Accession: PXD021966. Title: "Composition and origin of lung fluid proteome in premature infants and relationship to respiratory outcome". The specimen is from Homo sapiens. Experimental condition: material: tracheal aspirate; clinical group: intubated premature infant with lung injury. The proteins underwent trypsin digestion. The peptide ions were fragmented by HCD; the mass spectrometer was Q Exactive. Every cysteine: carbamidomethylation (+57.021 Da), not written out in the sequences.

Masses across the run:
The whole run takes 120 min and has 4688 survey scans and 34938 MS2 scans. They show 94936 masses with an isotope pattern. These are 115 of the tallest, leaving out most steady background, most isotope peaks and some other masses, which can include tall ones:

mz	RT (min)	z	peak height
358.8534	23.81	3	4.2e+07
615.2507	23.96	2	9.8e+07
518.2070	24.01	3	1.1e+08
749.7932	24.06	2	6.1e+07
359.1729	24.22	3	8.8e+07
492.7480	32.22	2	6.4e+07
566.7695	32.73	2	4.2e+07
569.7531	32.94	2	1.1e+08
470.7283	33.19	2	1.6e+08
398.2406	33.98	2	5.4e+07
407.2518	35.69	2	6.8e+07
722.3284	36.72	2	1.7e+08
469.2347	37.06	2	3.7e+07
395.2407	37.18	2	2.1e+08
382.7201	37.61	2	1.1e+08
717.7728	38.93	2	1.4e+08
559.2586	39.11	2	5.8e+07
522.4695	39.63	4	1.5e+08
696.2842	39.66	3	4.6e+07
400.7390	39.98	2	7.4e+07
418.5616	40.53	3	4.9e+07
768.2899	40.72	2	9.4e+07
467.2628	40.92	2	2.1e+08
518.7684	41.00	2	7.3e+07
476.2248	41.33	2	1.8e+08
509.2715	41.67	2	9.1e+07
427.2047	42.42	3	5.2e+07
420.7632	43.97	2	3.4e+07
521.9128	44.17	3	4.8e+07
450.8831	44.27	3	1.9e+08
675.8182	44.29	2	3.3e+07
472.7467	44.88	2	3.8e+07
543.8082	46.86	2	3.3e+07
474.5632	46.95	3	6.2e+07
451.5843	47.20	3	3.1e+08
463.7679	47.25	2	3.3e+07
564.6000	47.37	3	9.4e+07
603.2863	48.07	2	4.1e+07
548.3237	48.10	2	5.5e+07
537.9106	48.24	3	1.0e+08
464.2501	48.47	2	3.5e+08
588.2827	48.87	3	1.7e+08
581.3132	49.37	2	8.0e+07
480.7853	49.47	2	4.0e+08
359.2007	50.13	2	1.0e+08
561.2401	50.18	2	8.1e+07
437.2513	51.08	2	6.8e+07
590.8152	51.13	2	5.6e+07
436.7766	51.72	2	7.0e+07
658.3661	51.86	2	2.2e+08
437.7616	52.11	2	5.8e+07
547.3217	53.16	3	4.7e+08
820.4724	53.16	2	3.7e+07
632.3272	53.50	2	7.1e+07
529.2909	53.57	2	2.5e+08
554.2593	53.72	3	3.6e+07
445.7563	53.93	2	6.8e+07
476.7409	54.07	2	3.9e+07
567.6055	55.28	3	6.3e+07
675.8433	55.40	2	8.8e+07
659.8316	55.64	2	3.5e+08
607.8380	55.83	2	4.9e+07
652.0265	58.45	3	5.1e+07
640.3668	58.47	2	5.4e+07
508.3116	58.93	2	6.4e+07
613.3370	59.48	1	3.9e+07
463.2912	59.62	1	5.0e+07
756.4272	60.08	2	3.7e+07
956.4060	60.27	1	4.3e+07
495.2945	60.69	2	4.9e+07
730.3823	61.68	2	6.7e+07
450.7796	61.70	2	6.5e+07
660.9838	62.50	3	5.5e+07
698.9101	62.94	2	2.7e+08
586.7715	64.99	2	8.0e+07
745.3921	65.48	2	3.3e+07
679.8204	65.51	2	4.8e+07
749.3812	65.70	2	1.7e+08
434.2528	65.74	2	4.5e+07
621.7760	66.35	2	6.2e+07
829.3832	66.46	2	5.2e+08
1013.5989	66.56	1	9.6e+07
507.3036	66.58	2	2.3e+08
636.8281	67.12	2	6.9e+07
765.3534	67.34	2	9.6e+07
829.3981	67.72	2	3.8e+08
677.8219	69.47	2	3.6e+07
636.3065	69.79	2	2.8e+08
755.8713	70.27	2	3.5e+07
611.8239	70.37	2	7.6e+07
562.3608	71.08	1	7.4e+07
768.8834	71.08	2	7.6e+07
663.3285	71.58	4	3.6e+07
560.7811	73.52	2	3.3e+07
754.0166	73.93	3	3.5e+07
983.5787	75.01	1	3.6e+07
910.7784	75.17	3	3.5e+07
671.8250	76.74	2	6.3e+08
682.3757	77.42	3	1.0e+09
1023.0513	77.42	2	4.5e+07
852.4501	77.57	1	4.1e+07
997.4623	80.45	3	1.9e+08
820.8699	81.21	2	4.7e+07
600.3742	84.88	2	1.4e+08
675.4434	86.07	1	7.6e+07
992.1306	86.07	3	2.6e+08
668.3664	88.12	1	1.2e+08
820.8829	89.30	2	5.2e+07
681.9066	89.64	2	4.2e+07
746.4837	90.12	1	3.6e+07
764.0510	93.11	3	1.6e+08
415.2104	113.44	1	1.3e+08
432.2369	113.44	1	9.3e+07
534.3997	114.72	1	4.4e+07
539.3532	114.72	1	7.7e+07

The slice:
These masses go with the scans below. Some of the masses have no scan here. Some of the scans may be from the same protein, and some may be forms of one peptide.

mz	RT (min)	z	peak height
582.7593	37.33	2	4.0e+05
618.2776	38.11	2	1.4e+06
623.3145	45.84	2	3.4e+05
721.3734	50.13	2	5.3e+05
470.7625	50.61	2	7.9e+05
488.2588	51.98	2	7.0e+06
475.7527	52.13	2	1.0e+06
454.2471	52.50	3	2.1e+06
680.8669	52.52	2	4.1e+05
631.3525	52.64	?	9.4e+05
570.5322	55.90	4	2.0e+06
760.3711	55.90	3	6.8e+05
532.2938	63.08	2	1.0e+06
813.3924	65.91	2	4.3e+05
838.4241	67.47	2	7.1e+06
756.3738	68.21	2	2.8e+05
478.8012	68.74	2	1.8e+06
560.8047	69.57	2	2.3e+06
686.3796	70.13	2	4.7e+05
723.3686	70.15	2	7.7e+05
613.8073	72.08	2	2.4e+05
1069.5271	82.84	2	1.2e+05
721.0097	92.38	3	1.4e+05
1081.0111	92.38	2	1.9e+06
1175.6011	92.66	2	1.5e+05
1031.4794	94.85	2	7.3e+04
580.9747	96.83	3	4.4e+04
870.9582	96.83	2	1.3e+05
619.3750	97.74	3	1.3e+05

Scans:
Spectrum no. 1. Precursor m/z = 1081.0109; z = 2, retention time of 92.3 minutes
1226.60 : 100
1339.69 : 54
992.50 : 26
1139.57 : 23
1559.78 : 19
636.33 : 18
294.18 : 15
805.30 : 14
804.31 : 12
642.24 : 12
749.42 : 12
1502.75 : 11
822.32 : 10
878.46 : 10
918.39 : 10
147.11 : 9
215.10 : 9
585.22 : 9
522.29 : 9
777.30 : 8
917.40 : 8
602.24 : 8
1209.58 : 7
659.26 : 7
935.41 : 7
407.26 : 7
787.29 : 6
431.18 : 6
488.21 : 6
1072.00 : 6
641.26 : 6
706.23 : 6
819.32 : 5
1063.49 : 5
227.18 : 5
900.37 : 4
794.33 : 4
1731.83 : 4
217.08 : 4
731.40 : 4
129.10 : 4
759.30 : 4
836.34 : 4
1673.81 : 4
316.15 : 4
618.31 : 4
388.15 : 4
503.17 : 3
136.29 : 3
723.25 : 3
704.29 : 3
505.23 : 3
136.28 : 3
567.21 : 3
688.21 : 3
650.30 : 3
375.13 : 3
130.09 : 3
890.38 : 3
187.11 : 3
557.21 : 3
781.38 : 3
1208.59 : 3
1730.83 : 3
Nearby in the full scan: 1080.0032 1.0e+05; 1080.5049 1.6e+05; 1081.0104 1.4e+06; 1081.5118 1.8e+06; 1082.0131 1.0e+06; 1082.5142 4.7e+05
ID: VDTDGNGYISFNELNDLFK (confident, 99%)
Fragment ions:
y1-H2O 129.10
y1-NH3 130.09
y1 147.11
a2 187.11
b2 215.10
internal-DT 217.08
y2 294.18
b3 316.15
internal-TDGN 388.15
y3 407.26
b4 431.18
y4 522.29
b6-NH3 585.22
b6 602.24
y5 636.33
b7-H2O 641.26
b7-NH3 642.24
b7 659.26
y6-H2O 731.40
y6 749.42
a8 794.33
b8-H2O 804.31
b8-NH3 805.30
b8 822.32
y7 878.46
b9-H2O 917.40
b9-NH3 918.39
b9 935.41
y8 992.50
precursor-H2O^2+ 1072.00
y9 1139.57
y10-H2O 1208.59
y10-NH3 1209.58
y10 1226.60
y11 1339.69
y12 1502.75
y13 1559.78
y14 1673.81
y15 1730.83
y15 13C 1731.83

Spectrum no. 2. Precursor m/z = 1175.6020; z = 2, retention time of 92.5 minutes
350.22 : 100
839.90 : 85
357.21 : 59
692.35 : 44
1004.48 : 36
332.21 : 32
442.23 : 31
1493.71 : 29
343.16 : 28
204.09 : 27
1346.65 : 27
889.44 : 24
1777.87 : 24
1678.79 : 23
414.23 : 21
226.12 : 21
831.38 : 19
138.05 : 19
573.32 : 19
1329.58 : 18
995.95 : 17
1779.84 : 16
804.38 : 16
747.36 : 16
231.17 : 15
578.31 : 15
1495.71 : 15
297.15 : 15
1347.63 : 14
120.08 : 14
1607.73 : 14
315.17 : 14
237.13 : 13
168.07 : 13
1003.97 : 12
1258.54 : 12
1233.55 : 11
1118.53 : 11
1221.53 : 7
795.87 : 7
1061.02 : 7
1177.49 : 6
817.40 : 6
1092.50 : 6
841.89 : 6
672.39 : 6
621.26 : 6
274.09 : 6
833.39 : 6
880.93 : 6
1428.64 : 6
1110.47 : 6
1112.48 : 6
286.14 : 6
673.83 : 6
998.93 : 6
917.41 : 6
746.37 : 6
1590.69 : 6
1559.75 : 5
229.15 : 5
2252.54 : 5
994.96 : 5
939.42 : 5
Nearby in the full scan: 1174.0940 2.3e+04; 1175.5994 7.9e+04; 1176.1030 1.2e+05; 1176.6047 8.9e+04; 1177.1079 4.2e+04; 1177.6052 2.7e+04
ID: HVIPMNPNTNDLFNAVGDGIVL (confident, 99%)
Fragment ions:
imm F 120.08
y2 231.17
b2 237.13
internal-DGI 286.14
b3-H2O 332.21
b3 350.22
y6 573.32
b5 578.31
y7 672.39
b12^2+ 673.83
b6 692.35
b13^2+ 747.36
b14-NH3^2+ 795.87
b14^2+ 804.38
b15-NH3^2+ 831.38
b15^2+ 839.90
b16-NH3^2+ 880.93
b16^2+ 889.44
b19-H2O^2+ 994.96
b19^2+ 1003.97
b10 1118.53
b12 1346.65
b13 1493.71
b15 1678.79
b16 1777.87

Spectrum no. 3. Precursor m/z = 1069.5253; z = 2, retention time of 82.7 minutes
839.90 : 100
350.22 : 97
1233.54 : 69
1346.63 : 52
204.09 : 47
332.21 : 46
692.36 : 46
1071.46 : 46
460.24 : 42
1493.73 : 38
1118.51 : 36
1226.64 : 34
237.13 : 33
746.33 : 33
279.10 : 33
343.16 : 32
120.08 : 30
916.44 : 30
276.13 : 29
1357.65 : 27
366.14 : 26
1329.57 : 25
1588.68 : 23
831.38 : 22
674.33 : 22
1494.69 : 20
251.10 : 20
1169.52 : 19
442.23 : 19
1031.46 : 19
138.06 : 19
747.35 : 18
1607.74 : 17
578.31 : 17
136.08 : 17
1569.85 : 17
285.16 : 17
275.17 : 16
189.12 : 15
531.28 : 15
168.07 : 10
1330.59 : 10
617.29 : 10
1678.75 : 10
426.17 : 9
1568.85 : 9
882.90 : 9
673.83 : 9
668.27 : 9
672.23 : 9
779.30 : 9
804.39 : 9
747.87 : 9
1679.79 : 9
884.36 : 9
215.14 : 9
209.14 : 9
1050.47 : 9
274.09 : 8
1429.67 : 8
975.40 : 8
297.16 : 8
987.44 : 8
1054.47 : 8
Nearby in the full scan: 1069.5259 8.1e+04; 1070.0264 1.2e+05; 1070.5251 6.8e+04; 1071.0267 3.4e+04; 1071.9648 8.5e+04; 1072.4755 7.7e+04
Relative to scan 2, the neutral mass is about 212.15 Da lighter. Recurring here: that scan's b3, b5, b6, b12^2+, b13, b13^2+, b14^2+ and b15^2+. Shifted by that mass: scan 2's y7 to 460.24 (y5 here).
ID: HVIPMNPNTNDLFNAVGDGI (confident, 99%)
Fragment ions:
imm F 120.08
y2 189.12
a2 209.14
b2 237.13
internal-NAV 285.16
b3-H2O 332.21
y4-H2O 343.16
b3 350.22
y5-H2O 442.23
y5 460.24
y6 531.28
b5 578.31
b11^2+ 617.29
b12^2+ 673.83
b6 692.36
b13^2+ 747.35
b14^2+ 804.39
b15-NH3^2+ 831.38
b15^2+ 839.90
y14-NH3 1429.67
b13 1493.73
b14 1607.74

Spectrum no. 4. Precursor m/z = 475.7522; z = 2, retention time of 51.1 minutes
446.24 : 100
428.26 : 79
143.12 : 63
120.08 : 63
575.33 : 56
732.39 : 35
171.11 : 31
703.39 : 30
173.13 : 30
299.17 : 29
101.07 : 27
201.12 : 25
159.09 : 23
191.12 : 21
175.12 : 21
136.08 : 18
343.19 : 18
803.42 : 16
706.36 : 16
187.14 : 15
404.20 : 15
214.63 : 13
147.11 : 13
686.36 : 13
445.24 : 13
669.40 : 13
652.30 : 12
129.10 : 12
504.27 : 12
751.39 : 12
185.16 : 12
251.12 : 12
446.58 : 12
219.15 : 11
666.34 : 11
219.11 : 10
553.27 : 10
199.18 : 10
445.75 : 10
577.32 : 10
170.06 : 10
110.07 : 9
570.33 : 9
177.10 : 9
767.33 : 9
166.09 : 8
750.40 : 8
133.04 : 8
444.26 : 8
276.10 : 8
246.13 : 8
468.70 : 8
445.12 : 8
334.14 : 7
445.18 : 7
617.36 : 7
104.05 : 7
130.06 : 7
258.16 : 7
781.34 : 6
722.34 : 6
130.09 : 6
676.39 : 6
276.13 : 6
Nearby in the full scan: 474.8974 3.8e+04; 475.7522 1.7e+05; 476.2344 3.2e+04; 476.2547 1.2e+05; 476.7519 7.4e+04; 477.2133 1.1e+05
ID: FADIELSR (leaning, 70%) / FADIEISR (doubtful, 15%)
Mass alone cannot separate the I and L versions.
Fragment ions, taking the likeliest candidate:
imm F 120.08
y1 175.12
a2 191.12
b2 219.11
b3 334.14
y4 504.27
y5 617.36
y6 732.39
y7 803.42

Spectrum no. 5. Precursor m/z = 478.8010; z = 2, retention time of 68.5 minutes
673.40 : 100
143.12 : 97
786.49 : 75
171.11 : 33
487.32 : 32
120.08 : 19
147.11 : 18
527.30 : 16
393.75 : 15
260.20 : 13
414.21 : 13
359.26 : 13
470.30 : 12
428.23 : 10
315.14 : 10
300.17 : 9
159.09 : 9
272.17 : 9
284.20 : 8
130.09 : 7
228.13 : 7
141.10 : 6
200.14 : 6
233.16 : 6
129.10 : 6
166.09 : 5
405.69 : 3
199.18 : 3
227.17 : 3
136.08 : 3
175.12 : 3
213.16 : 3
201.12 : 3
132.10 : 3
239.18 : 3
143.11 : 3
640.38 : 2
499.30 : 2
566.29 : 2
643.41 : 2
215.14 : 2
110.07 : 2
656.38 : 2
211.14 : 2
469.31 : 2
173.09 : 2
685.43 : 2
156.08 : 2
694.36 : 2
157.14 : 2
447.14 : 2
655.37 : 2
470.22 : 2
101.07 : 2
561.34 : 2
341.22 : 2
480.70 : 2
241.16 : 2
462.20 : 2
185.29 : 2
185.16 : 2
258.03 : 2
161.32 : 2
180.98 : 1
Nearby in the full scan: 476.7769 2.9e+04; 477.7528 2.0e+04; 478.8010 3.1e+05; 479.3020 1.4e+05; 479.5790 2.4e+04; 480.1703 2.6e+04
ID: GLLWQVIK (confident, 99%)
Fragment ions:
imm Q 101.07
y1-H2O 129.10
y1-NH3 130.09
a2 143.12
y1 147.11
imm W 159.09
b2 171.11
internal-VI-CO 185.16
internal-LL-CO 199.18
internal-QV-CO 200.14
internal-VI 213.16
internal-LL 227.17
internal-QV 228.13
y2 260.20
internal-LW-CO 272.17
b3 284.20
internal-LW 300.17
internal-WQ 315.14
internal-QVI 341.22
y3 359.26
y6^2+ 393.75
internal-WQV 414.21
internal-LWQ 428.23
y4-H2O 469.31
y4 487.32
internal-LWQV 527.30
y5 673.40
y6 786.49

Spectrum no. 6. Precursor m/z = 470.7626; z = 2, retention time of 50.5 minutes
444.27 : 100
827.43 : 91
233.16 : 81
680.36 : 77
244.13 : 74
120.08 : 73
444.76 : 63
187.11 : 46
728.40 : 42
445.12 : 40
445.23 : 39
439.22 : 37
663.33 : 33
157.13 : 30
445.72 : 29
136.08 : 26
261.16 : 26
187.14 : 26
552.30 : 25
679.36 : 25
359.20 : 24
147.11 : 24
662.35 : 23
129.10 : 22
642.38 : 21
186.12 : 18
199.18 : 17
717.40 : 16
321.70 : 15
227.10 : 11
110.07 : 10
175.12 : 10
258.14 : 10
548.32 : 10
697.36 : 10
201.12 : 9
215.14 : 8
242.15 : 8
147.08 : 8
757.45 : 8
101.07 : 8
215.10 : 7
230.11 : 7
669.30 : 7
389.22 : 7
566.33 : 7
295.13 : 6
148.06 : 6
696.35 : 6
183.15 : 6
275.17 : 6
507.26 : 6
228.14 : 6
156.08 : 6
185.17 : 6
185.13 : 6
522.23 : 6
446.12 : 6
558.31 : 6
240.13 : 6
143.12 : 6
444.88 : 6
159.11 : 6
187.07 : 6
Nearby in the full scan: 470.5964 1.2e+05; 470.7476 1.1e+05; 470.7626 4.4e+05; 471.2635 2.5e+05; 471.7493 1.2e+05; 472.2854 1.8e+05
ID: IFQLYEK (confident, 99%)
Fragment ions:
imm Q 101.07
imm F 120.08
y1-H2O 129.10
imm Y 136.08
y1 147.11
a2 233.16
y2-H2O 258.14
b2 261.16
b3 389.22
y3 439.22
y4 552.30
y5-H2O 662.35
y5-NH3 663.33
y5 680.36
y6 827.43

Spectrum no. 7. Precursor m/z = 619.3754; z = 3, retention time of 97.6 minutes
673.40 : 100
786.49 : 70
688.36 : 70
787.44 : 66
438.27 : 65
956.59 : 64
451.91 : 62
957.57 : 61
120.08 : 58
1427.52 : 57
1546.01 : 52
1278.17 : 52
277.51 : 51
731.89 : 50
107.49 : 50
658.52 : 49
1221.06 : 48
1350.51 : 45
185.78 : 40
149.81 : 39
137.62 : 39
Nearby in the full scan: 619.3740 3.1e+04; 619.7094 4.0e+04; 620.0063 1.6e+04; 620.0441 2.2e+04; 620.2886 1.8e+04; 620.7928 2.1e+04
ID: EGKPYLVLGLLWQVIK (fairly confident, 90%)
Fragment ions:
y5 673.40
b6 688.36
y6 786.49
b7 787.44
y8 956.59

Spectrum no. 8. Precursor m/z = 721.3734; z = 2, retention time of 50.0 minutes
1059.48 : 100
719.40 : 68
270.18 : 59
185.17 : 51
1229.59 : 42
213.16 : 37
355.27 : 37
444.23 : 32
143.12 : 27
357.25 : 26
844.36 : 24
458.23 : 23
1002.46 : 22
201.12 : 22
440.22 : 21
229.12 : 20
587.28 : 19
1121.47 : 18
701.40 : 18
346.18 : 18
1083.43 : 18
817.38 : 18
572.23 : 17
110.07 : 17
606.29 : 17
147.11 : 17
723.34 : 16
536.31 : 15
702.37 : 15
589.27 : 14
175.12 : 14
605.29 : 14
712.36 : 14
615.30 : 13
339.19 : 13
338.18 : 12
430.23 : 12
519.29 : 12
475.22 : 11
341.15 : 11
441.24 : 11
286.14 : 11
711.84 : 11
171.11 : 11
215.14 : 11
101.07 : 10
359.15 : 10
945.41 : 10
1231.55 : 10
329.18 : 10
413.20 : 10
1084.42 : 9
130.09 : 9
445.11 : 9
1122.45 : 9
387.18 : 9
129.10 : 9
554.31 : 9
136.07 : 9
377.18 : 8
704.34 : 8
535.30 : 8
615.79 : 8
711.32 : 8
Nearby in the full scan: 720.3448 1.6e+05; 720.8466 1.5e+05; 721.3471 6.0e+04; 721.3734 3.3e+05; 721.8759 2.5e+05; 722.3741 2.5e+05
ID: LVGIGGQDLNEGNR (confident, 99%)
Fragment ions:
imm Q 101.07
y1 175.12
a2 185.17
b2 213.16
b3 270.18
y3 346.18
y4 475.22
y5 589.27
y12-H2O^2+ 606.29
y12^2+ 615.30
precursor-H2O^2+ 712.36
y7 817.38
y9 1002.46
y10 1059.48
y12 1229.59

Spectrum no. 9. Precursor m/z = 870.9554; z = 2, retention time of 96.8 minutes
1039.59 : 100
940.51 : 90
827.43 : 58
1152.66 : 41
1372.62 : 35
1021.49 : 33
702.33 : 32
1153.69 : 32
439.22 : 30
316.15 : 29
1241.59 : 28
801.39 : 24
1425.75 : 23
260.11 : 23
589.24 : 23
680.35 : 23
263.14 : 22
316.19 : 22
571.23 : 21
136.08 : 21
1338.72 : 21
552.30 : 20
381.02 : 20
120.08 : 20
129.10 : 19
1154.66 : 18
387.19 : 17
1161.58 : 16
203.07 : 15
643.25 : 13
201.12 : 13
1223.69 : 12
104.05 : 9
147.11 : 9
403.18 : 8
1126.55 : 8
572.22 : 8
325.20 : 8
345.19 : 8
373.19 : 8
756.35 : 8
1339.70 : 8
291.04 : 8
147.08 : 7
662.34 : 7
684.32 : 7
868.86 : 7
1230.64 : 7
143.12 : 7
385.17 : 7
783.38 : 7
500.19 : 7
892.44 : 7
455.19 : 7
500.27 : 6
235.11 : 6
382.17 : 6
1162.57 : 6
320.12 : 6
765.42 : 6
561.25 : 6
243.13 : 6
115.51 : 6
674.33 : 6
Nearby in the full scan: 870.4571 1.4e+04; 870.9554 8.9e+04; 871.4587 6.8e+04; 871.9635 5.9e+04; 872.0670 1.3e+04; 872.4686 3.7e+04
Compared with scan 6, this peptide measures about 800.39 Da heavier. Shared peaks include that scan's y1, y3, y4, y5 and y6.
ID: SDLSDALVIFQLYEK (confident, 99%)
Fragment ions:
imm F 120.08
y1-H2O 129.10
imm Y 136.08
y1 147.11
internal-LS 201.12
b2 203.07
b3 316.15
b4-H2O 385.17
internal-LSDA 387.19
b4 403.18
y3 439.22
b5-H2O 500.19
y4 552.30
a6 561.25
b6-H2O 571.23
b6 589.24
y5-H2O 662.34
a7 674.33
y5 680.35
b7-H2O 684.32
b7 702.33
b8-H2O 783.38
b8 801.39
y6 827.43
y7 940.51
y8 1039.59
y9 1152.66
y10 1223.69
y11 1338.72
y12 1425.75

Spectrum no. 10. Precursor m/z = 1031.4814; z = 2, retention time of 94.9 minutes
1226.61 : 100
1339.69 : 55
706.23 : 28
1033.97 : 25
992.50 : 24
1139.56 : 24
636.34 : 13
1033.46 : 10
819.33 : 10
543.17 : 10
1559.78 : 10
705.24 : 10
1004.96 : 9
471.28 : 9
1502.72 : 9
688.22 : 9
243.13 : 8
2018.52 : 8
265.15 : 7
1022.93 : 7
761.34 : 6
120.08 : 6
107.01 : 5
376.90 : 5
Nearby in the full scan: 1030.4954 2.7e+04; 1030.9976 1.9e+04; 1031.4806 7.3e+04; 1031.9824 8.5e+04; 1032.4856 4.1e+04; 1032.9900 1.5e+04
Against scan 1, the neutral mass is about 99.06 Da lighter. The peaks in common include that scan's y5, y8, y9, y10, y11 and y13.
ID: DTDGNGYISFNELNDLFK (fairly confident, 90%)
Fragment ions:
imm F 120.08
internal-EL 243.13
b6-NH3 543.17
y5 636.34
b7-H2O 705.24
b7-NH3 706.23
b8-NH3 819.33
y8 992.50
y9 1139.56
y10 1226.61
y11 1339.69
y13 1559.78

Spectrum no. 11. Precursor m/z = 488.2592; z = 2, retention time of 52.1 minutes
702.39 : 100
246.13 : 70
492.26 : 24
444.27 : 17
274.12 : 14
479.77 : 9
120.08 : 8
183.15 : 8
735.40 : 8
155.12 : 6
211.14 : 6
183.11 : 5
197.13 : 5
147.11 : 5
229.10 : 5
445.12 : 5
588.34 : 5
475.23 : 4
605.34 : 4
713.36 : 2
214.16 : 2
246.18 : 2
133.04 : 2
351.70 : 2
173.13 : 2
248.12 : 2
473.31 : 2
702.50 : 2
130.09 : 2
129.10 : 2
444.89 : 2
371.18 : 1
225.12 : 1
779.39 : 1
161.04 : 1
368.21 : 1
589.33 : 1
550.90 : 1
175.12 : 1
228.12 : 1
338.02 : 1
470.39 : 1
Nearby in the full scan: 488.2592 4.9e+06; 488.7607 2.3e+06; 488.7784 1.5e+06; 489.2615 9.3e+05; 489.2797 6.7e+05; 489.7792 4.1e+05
ID: CLPLPGYR (fairly confident, 95%)
Fragment ions:
a1 133.04
y1 175.12
internal-LP-CO 183.15
internal-LP 211.14
a2 246.13
b2 274.12
y6^2+ 351.70
b3 371.18
y4-NH3 475.23
y4 492.26
y5 605.34
y6 702.39

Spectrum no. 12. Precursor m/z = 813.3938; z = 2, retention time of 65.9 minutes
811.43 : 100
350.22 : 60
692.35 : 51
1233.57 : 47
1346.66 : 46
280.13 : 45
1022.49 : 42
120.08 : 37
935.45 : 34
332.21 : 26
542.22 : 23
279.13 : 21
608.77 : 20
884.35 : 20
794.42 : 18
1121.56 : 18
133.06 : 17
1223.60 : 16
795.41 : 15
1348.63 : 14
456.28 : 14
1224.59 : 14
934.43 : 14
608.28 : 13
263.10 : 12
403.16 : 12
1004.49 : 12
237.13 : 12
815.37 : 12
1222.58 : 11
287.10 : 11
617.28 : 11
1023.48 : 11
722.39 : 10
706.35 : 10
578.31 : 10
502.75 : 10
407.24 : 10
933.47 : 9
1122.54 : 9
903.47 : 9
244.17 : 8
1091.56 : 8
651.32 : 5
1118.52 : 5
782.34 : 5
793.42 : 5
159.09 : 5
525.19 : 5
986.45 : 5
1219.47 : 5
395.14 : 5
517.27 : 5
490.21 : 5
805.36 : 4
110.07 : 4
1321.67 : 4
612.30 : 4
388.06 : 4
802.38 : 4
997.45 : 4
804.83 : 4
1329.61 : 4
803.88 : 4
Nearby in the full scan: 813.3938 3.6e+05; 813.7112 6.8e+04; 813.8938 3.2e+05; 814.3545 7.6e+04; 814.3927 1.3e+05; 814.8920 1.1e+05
Against scan 3, this peptide measures about 512.26 Da lighter. Recurring here: that scan's b2, b3, b5, b6 and b11^2+.
ID: HVIPMNPNTNDLFN (confident, 99%)
Fragment ions:
imm H 110.07
imm F 120.08
y1 133.06
b2 237.13
y2-NH3 263.10
y2 280.13
b3-H2O 332.21
b3 350.22
b9^2+ 502.75
internal-PNTND 542.22
b5 578.31
b11-H2O^2+ 608.28
b11-NH3^2+ 608.77
b11^2+ 617.28
b6 692.35
y8 934.43
b9 1004.49
b11 1233.57
b12 1346.66

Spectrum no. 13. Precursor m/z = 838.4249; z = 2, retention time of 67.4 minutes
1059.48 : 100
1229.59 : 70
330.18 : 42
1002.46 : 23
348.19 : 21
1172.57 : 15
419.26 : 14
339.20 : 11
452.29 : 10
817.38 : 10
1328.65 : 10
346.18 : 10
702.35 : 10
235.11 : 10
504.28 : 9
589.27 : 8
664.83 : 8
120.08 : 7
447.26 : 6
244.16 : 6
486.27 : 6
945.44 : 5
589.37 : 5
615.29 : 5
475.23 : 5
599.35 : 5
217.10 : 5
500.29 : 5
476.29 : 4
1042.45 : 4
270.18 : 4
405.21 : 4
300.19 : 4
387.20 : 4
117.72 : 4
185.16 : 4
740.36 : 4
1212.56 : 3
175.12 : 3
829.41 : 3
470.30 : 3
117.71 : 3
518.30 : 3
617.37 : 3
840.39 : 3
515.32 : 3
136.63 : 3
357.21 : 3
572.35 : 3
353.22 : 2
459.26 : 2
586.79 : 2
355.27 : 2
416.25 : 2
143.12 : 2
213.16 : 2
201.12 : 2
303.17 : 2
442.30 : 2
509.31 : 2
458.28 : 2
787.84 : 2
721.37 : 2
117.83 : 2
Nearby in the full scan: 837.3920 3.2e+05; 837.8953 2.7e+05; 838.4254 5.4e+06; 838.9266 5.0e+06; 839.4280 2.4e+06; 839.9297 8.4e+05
Relative to scan 8, this peptide measures about 234.10 Da heavier. Recurring here: scan 8's y3, y4, y5, y7, y9, y10, y12 and y12^2+. Shifted by that mass: that scan's b2 to 447.26 (b4 here), b3 to 504.28 (b5 here).
ID: FSLVGIGGQDLNEGNR (confident, 99%)
Fragment ions:
imm F 120.08
y1 175.12
internal-LV-CO 185.16
internal-SL 201.12
internal-LV 213.16
b2-H2O 217.10
b2 235.11
internal-LVG 270.18
internal-SLV 300.19
b3-H2O 330.18
y3 346.18
b3 348.19
internal-SLVG 357.21
a4 419.26
b4 447.26
y4 475.23
a5 476.29
b5-H2O 486.27
b5 504.28
y11^2+ 586.79
y5 589.27
a6 589.37
b6-H2O 599.35
y12^2+ 615.29
b6 617.37
y13^2+ 664.83
y6 702.35
y14^2+ 721.37
y7 817.38
precursor-H2O^2+ 829.41
y8 945.44
y9 1002.46
y10-NH3 1042.45
y10 1059.48
y11 1172.57
y12-NH3 1212.56
y12 1229.59
y13 1328.65

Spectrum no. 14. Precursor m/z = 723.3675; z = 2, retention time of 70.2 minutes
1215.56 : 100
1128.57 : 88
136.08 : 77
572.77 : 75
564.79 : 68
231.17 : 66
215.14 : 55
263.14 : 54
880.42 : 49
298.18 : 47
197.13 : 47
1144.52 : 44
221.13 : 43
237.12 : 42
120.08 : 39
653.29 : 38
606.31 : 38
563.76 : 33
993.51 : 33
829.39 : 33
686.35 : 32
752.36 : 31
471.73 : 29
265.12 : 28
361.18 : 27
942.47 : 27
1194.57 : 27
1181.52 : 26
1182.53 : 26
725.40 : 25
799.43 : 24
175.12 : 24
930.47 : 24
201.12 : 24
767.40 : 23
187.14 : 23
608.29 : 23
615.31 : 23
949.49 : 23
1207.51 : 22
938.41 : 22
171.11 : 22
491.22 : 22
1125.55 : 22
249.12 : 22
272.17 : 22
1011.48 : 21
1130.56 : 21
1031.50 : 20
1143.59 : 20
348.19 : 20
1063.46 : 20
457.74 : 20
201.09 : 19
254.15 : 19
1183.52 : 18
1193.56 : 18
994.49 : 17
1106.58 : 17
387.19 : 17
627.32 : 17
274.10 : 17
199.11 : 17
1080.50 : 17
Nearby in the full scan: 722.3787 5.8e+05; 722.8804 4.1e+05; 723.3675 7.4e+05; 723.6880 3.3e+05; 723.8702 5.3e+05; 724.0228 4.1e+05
ID: VNHLYSDLSDALV (leaning, 70%)
Fragment ions:
imm Y 136.08
y2 231.17
internal-SDA 274.10
b8^2+ 471.73
b10-H2O^2+ 563.76
b10^2+ 572.77
b11^2+ 608.29
b5 627.32
b7 829.39
b8 942.47
b9-H2O 1011.48
b10 1144.52
b11 1215.56

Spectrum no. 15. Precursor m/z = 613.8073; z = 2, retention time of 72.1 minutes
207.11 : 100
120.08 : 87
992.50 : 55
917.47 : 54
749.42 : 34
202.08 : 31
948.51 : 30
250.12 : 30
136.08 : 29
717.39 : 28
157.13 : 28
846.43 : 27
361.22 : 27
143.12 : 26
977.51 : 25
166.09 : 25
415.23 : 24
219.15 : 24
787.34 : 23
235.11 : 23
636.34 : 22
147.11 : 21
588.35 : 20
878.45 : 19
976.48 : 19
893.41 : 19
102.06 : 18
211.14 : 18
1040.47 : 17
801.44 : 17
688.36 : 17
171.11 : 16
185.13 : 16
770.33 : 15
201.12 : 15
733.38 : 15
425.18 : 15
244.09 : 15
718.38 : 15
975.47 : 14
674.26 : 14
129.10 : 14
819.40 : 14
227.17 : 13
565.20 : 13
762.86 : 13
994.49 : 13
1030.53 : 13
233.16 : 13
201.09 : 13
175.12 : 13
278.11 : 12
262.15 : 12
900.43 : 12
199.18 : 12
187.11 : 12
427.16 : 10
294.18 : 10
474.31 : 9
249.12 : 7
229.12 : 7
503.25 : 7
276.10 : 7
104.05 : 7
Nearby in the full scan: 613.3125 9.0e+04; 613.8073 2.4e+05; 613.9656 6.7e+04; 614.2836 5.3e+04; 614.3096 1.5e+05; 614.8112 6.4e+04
Against scan 1, this peptide measures about 934.41 Da lighter. The peaks in common include that scan's y1, y2, y5, y6, y7 and y8.
ID: SFNELNDLFK (confident, 99%)
Fragment ions:
imm E 102.06
imm F 120.08
y1-H2O 129.10
y1 147.11
a2 207.11
b2 235.11
y2 294.18
y5 636.34
y6 749.42
y7 878.45
y8-NH3 975.47
y8 992.50

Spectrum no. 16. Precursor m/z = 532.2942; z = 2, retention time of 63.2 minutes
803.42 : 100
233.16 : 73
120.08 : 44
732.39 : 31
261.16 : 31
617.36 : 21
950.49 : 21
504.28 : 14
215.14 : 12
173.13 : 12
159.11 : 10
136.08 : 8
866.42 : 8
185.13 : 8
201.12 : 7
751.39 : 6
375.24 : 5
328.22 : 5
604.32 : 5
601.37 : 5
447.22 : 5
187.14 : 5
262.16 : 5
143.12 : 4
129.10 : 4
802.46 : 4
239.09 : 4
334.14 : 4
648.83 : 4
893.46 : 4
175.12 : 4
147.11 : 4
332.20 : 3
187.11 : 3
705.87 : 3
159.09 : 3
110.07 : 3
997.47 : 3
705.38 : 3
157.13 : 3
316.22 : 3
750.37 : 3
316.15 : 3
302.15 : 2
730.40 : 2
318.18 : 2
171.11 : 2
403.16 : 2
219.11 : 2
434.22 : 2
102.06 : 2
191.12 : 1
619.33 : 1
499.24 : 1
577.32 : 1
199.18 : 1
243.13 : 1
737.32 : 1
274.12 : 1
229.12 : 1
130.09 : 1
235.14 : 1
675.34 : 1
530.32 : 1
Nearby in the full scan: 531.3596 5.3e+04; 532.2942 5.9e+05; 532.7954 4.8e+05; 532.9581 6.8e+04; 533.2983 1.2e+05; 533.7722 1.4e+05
ID: LFADIELSR (leaning, 80%) / LFADIEISR (doubtful, 15%)
Mass alone cannot separate the I and L versions.
Fragment ions, taking the likeliest candidate:
imm E 102.06
imm F 120.08
internal-LS-CO 173.13
y1 175.12
internal-FA-CO 191.12
internal-LS 201.12
internal-IE-CO 215.14
internal-FA 219.11
internal-DI 229.12
a2 233.16
internal-IE 243.13
b2 261.16
b3 332.20
internal-FAD 334.14
y3 375.24
b4 447.22
y4 504.28
y5 617.36
y6 732.39
y7 803.42
y8 950.49

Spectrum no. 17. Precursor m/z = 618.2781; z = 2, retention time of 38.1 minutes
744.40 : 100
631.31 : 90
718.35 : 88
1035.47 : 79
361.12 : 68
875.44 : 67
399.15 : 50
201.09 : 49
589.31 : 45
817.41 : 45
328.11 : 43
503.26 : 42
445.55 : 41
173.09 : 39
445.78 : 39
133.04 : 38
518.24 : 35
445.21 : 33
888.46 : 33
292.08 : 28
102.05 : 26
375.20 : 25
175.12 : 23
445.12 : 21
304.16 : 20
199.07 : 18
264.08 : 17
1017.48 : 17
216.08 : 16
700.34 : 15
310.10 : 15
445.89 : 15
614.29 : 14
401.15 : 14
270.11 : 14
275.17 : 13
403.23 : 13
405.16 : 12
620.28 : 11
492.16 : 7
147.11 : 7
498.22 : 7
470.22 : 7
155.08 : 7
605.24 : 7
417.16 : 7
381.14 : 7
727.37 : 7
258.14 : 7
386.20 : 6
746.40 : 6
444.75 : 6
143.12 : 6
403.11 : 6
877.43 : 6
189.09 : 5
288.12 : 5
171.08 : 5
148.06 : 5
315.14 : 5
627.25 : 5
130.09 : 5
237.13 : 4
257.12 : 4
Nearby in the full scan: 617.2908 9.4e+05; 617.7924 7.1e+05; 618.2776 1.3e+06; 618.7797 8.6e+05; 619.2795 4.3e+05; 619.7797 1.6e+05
ID: AECMLQQAER (confident, 99%)
Fragment ions:
imm E 102.05
imm C(cam) 133.04
a2 173.09
y1 175.12
b2 201.09
internal-QQ 257.12
internal-CM-CO 264.08
internal-CM 292.08
y2 304.16
b3 361.12
y3 375.20
internal-CML 405.16
b4 492.16
y4 503.26
y8^2+ 518.24
b5 605.24
y5-NH3 614.29
y5 631.31
y6-NH3 727.37
y6 744.40
y7 875.44
y8 1035.47
Likely also present: ESEAVEWQQK/2 at m/z 617.29, with y1 147.11, y2 275.17, y3 403.23, b4 417.16, y4 589.31, y5 718.35, y6 817.41, y7 888.46

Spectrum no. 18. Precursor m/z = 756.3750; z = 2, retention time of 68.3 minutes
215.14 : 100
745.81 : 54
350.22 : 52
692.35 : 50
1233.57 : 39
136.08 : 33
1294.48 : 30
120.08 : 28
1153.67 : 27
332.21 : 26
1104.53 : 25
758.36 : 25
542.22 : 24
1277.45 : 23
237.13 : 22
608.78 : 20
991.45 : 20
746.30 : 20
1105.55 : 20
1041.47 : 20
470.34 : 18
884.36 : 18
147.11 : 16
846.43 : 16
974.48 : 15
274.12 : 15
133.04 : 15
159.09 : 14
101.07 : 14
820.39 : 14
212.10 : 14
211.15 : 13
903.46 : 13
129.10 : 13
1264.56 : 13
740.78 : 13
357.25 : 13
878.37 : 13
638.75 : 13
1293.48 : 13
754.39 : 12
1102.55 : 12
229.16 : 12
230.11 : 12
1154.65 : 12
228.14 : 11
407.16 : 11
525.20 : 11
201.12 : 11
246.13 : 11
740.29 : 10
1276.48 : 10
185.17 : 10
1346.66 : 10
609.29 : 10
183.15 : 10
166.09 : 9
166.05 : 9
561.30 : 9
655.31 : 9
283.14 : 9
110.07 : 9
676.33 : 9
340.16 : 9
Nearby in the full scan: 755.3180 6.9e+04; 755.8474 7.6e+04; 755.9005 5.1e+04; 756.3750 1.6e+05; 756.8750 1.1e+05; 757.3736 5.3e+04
Compared with scan 12, this peptide measures about 114.04 Da lighter. The peaks in common include that scan's b2, b3, b6, b11 and b12. Moved by the same mass: scan 12's y2 to 166.09 (y1 here), y8 to 820.39 (y7 here).
ID: HVIPMNPNTNDLF (confident, 99%)
Fragment ions:
imm H 110.07
imm F 120.08
y1 166.09
b2 237.13
b3-H2O 332.21
b3 350.22
internal-PNTND 542.22
b11-NH3^2+ 608.78
y5 609.29
internal-PNTNDL 655.31
b6 692.35
y7 820.39
b8 903.46
b11 1233.57
b12 1346.66

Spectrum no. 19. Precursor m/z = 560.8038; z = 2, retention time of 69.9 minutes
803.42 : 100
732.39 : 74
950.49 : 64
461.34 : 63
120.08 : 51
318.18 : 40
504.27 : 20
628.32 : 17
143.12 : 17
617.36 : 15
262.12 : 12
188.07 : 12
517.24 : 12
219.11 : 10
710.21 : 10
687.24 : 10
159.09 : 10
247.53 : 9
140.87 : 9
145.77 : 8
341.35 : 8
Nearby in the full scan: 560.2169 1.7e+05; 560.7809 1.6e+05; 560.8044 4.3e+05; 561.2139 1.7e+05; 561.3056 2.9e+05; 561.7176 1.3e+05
ID: GLFADIELSR (leaning, 80%) / GLFADIEISR (doubtful, 15%)
Mass alone cannot separate the I and L versions.
Fragment ions, taking the likeliest candidate:
imm F 120.08
a2 143.12
internal-FA 219.11
b3 318.18
y4 504.27
y5 617.36
y6 732.39
y7 803.42
y8 950.49

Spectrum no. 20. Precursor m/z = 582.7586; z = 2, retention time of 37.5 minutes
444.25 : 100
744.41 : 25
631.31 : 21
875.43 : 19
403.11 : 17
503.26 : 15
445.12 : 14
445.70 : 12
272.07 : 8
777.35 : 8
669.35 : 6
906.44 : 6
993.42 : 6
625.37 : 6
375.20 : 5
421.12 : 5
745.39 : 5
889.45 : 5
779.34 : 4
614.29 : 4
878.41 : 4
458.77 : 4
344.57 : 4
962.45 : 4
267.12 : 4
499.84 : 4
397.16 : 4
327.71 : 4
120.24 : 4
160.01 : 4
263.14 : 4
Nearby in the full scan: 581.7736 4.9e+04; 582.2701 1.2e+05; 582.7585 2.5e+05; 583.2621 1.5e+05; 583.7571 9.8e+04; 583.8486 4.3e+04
Relative to scan 17, this peptide measures about 71.04 Da lighter. The peaks in common include that scan's y3, y4, y5, y6 and y7. Moved by the same mass: scan 17's b4 to 421.12 (b3 here).
ID: ECMLQQAER (confident, 99%)
Fragment ions:
b2-H2O 272.07
y3 375.20
b3-H2O 403.11
b3 421.12
y4 503.26
y5-NH3 614.29
y5 631.31
y6 744.41
y7 875.43

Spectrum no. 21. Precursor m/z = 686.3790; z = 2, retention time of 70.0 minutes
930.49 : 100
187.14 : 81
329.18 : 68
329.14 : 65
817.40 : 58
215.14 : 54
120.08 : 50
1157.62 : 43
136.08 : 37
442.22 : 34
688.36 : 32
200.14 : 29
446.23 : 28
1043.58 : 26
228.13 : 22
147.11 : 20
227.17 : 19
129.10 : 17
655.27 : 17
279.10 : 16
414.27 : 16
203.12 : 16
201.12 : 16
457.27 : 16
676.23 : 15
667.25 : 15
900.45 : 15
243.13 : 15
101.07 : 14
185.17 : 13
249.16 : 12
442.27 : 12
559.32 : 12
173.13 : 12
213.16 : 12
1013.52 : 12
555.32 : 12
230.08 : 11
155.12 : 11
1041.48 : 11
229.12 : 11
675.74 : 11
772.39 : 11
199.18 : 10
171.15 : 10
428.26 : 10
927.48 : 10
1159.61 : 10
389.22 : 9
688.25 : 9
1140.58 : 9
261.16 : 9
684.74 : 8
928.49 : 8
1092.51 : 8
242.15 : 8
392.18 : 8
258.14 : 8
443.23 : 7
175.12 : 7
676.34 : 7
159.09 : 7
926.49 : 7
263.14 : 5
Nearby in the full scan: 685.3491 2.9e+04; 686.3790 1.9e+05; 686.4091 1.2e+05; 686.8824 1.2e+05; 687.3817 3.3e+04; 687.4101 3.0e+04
ID: TLNILEEIGGGQK (confident, 99%)
Fragment ions:
imm Q 101.07
y1-H2O 129.10
y1 147.11
a2 187.14
internal-IL-CO 199.18
internal-LN-CO 200.14
b2 215.14
internal-IL 227.17
internal-LN 228.13
internal-LE 243.13
y2-NH3 258.14
b3 329.18
y4 389.22
y5 446.23
y6 559.32
y7 688.36
y8 817.40
y9 930.49
y10 1043.58
y11 1157.62

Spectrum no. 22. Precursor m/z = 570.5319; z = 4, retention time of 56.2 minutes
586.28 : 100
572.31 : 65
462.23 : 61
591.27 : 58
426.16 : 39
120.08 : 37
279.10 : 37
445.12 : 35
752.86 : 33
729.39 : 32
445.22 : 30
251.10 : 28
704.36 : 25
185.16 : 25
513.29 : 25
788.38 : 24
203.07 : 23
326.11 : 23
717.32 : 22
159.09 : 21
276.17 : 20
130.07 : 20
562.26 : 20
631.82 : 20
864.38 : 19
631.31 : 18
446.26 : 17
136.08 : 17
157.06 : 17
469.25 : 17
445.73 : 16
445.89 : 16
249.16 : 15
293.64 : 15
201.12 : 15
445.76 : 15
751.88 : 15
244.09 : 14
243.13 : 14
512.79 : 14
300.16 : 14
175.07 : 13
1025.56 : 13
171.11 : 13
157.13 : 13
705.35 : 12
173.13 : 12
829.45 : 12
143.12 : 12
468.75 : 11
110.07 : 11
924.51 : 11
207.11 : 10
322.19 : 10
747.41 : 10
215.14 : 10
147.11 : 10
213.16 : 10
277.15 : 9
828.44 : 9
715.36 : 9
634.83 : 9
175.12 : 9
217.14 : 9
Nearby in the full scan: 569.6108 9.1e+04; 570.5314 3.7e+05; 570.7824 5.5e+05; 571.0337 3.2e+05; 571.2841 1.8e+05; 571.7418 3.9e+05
ID: ALHKPENQDIDWGALEGETR (fairly confident, 90%)
Fragment ions:
imm H 110.07
a2 157.13
imm W 159.09
y1 175.12
y2 276.17
internal-LEG 300.16
b3 322.19
y4 462.23
y5 591.27
b11^2+ 631.31
b11^2+ 13C 631.82
y6 704.36
b13^2+ 752.86
b14^2+ 788.38

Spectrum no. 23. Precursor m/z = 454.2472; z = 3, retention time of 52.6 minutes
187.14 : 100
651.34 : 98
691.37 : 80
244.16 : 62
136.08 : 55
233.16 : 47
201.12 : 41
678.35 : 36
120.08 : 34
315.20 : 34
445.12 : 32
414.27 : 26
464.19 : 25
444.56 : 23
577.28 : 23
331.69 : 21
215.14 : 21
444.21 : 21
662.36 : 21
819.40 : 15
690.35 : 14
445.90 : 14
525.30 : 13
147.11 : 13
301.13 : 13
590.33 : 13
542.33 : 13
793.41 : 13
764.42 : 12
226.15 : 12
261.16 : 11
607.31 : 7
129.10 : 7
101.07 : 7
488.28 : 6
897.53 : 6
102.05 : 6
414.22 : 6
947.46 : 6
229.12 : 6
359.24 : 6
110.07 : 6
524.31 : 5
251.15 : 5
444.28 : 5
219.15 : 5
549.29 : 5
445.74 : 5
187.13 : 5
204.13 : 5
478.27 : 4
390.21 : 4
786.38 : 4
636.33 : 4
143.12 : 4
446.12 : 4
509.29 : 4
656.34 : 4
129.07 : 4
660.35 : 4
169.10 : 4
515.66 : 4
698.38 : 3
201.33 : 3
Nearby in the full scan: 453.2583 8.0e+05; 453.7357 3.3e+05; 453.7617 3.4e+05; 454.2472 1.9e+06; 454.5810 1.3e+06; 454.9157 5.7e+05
ID: YYHLLEQVAPK (confident, 99%)
Fragment ions:
imm Q 101.07
imm E 102.05
imm H 110.07
y1-H2O 129.10
imm Y 136.08
y1 147.11
y2-H2O 226.15
y2 244.16
y3 315.20
internal-YHL 414.22
y4 414.27
b3 464.19
y9-NH3^2+ 509.29
y5-NH3 525.30
y5 542.33
b4 577.28
y10-H2O^2+ 590.33
a5 662.36
b5 690.35
b6 819.40
y8 897.53
b7 947.46

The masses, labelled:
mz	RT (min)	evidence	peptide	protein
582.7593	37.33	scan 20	ECMLQQAER	LCP1
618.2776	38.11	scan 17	AECMLQQAER	LCP1
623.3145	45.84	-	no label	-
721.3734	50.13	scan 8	LVGIGGQDLNEGNR	LCP1
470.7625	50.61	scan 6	IFQLYEK	LCP1
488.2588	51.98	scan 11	CLPLPGYR	LCP1
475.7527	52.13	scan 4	FADIELSR (uncertain)	LCP1 (or a close relative), if the peptide is right
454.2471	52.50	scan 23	YYHLLEQVAPK	LCP1
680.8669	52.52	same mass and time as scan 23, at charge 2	YYHLLEQVAPK	LCP1
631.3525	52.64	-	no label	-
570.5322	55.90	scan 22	ALHKPENQDIDWGALEGETR	LCP1
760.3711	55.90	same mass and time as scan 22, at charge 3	ALHKPENQDIDWGALEGETR	LCP1
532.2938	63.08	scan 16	LFADIELSR (I or L uncertain)	LCP1 (or a close relative)
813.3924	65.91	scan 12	HVIPMNPNTNDLFN	LCP1
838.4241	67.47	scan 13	FSLVGIGGQDLNEGNR	LCP1
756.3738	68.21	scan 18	HVIPMNPNTNDLF	LCP1
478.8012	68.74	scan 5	GLLWQVIK	LCP1
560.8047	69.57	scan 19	GLFADIELSR (I or L uncertain)	LCP1 (or a close relative)
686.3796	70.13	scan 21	TLNILEEIGGGQK	LCP1
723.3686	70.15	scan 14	VNHLYSDLSDALV (uncertain)	LCP1, if the peptide is right
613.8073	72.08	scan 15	SFNELNDLFK	LCP1
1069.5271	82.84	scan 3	HVIPMNPNTNDLFNAVGDGI	LCP1
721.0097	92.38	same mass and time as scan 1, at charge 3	VDTDGNGYISFNELNDLFK	LCP1
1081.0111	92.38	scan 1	VDTDGNGYISFNELNDLFK	LCP1
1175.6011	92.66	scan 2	HVIPMNPNTNDLFNAVGDGIVL	LCP1
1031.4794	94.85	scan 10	DTDGNGYISFNELNDLFK	LCP1
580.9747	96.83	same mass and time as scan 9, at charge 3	SDLSDALVIFQLYEK	LCP1
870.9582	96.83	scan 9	SDLSDALVIFQLYEK	LCP1
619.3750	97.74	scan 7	EGKPYLVLGLLWQVIK	LCP1

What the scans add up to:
- Scans 1, 2, 3, 5, 6, 7, 8, 9, 10, 11, 12, 13, 15, 16, 17, 18, 19, 20, 21, 22 and 23: 21 peptides of Plastin-2 (LCP1, P13796). These scans cover residues 21-39, 42-49, 142-163, 218-233, 235-244, 299-309, 334-343, 376-395, 418-432, 473-488 and 503-515 of its 627 residues. 2 of the peptides could also come from a close relative. Scans 4 and 14 may belong here too.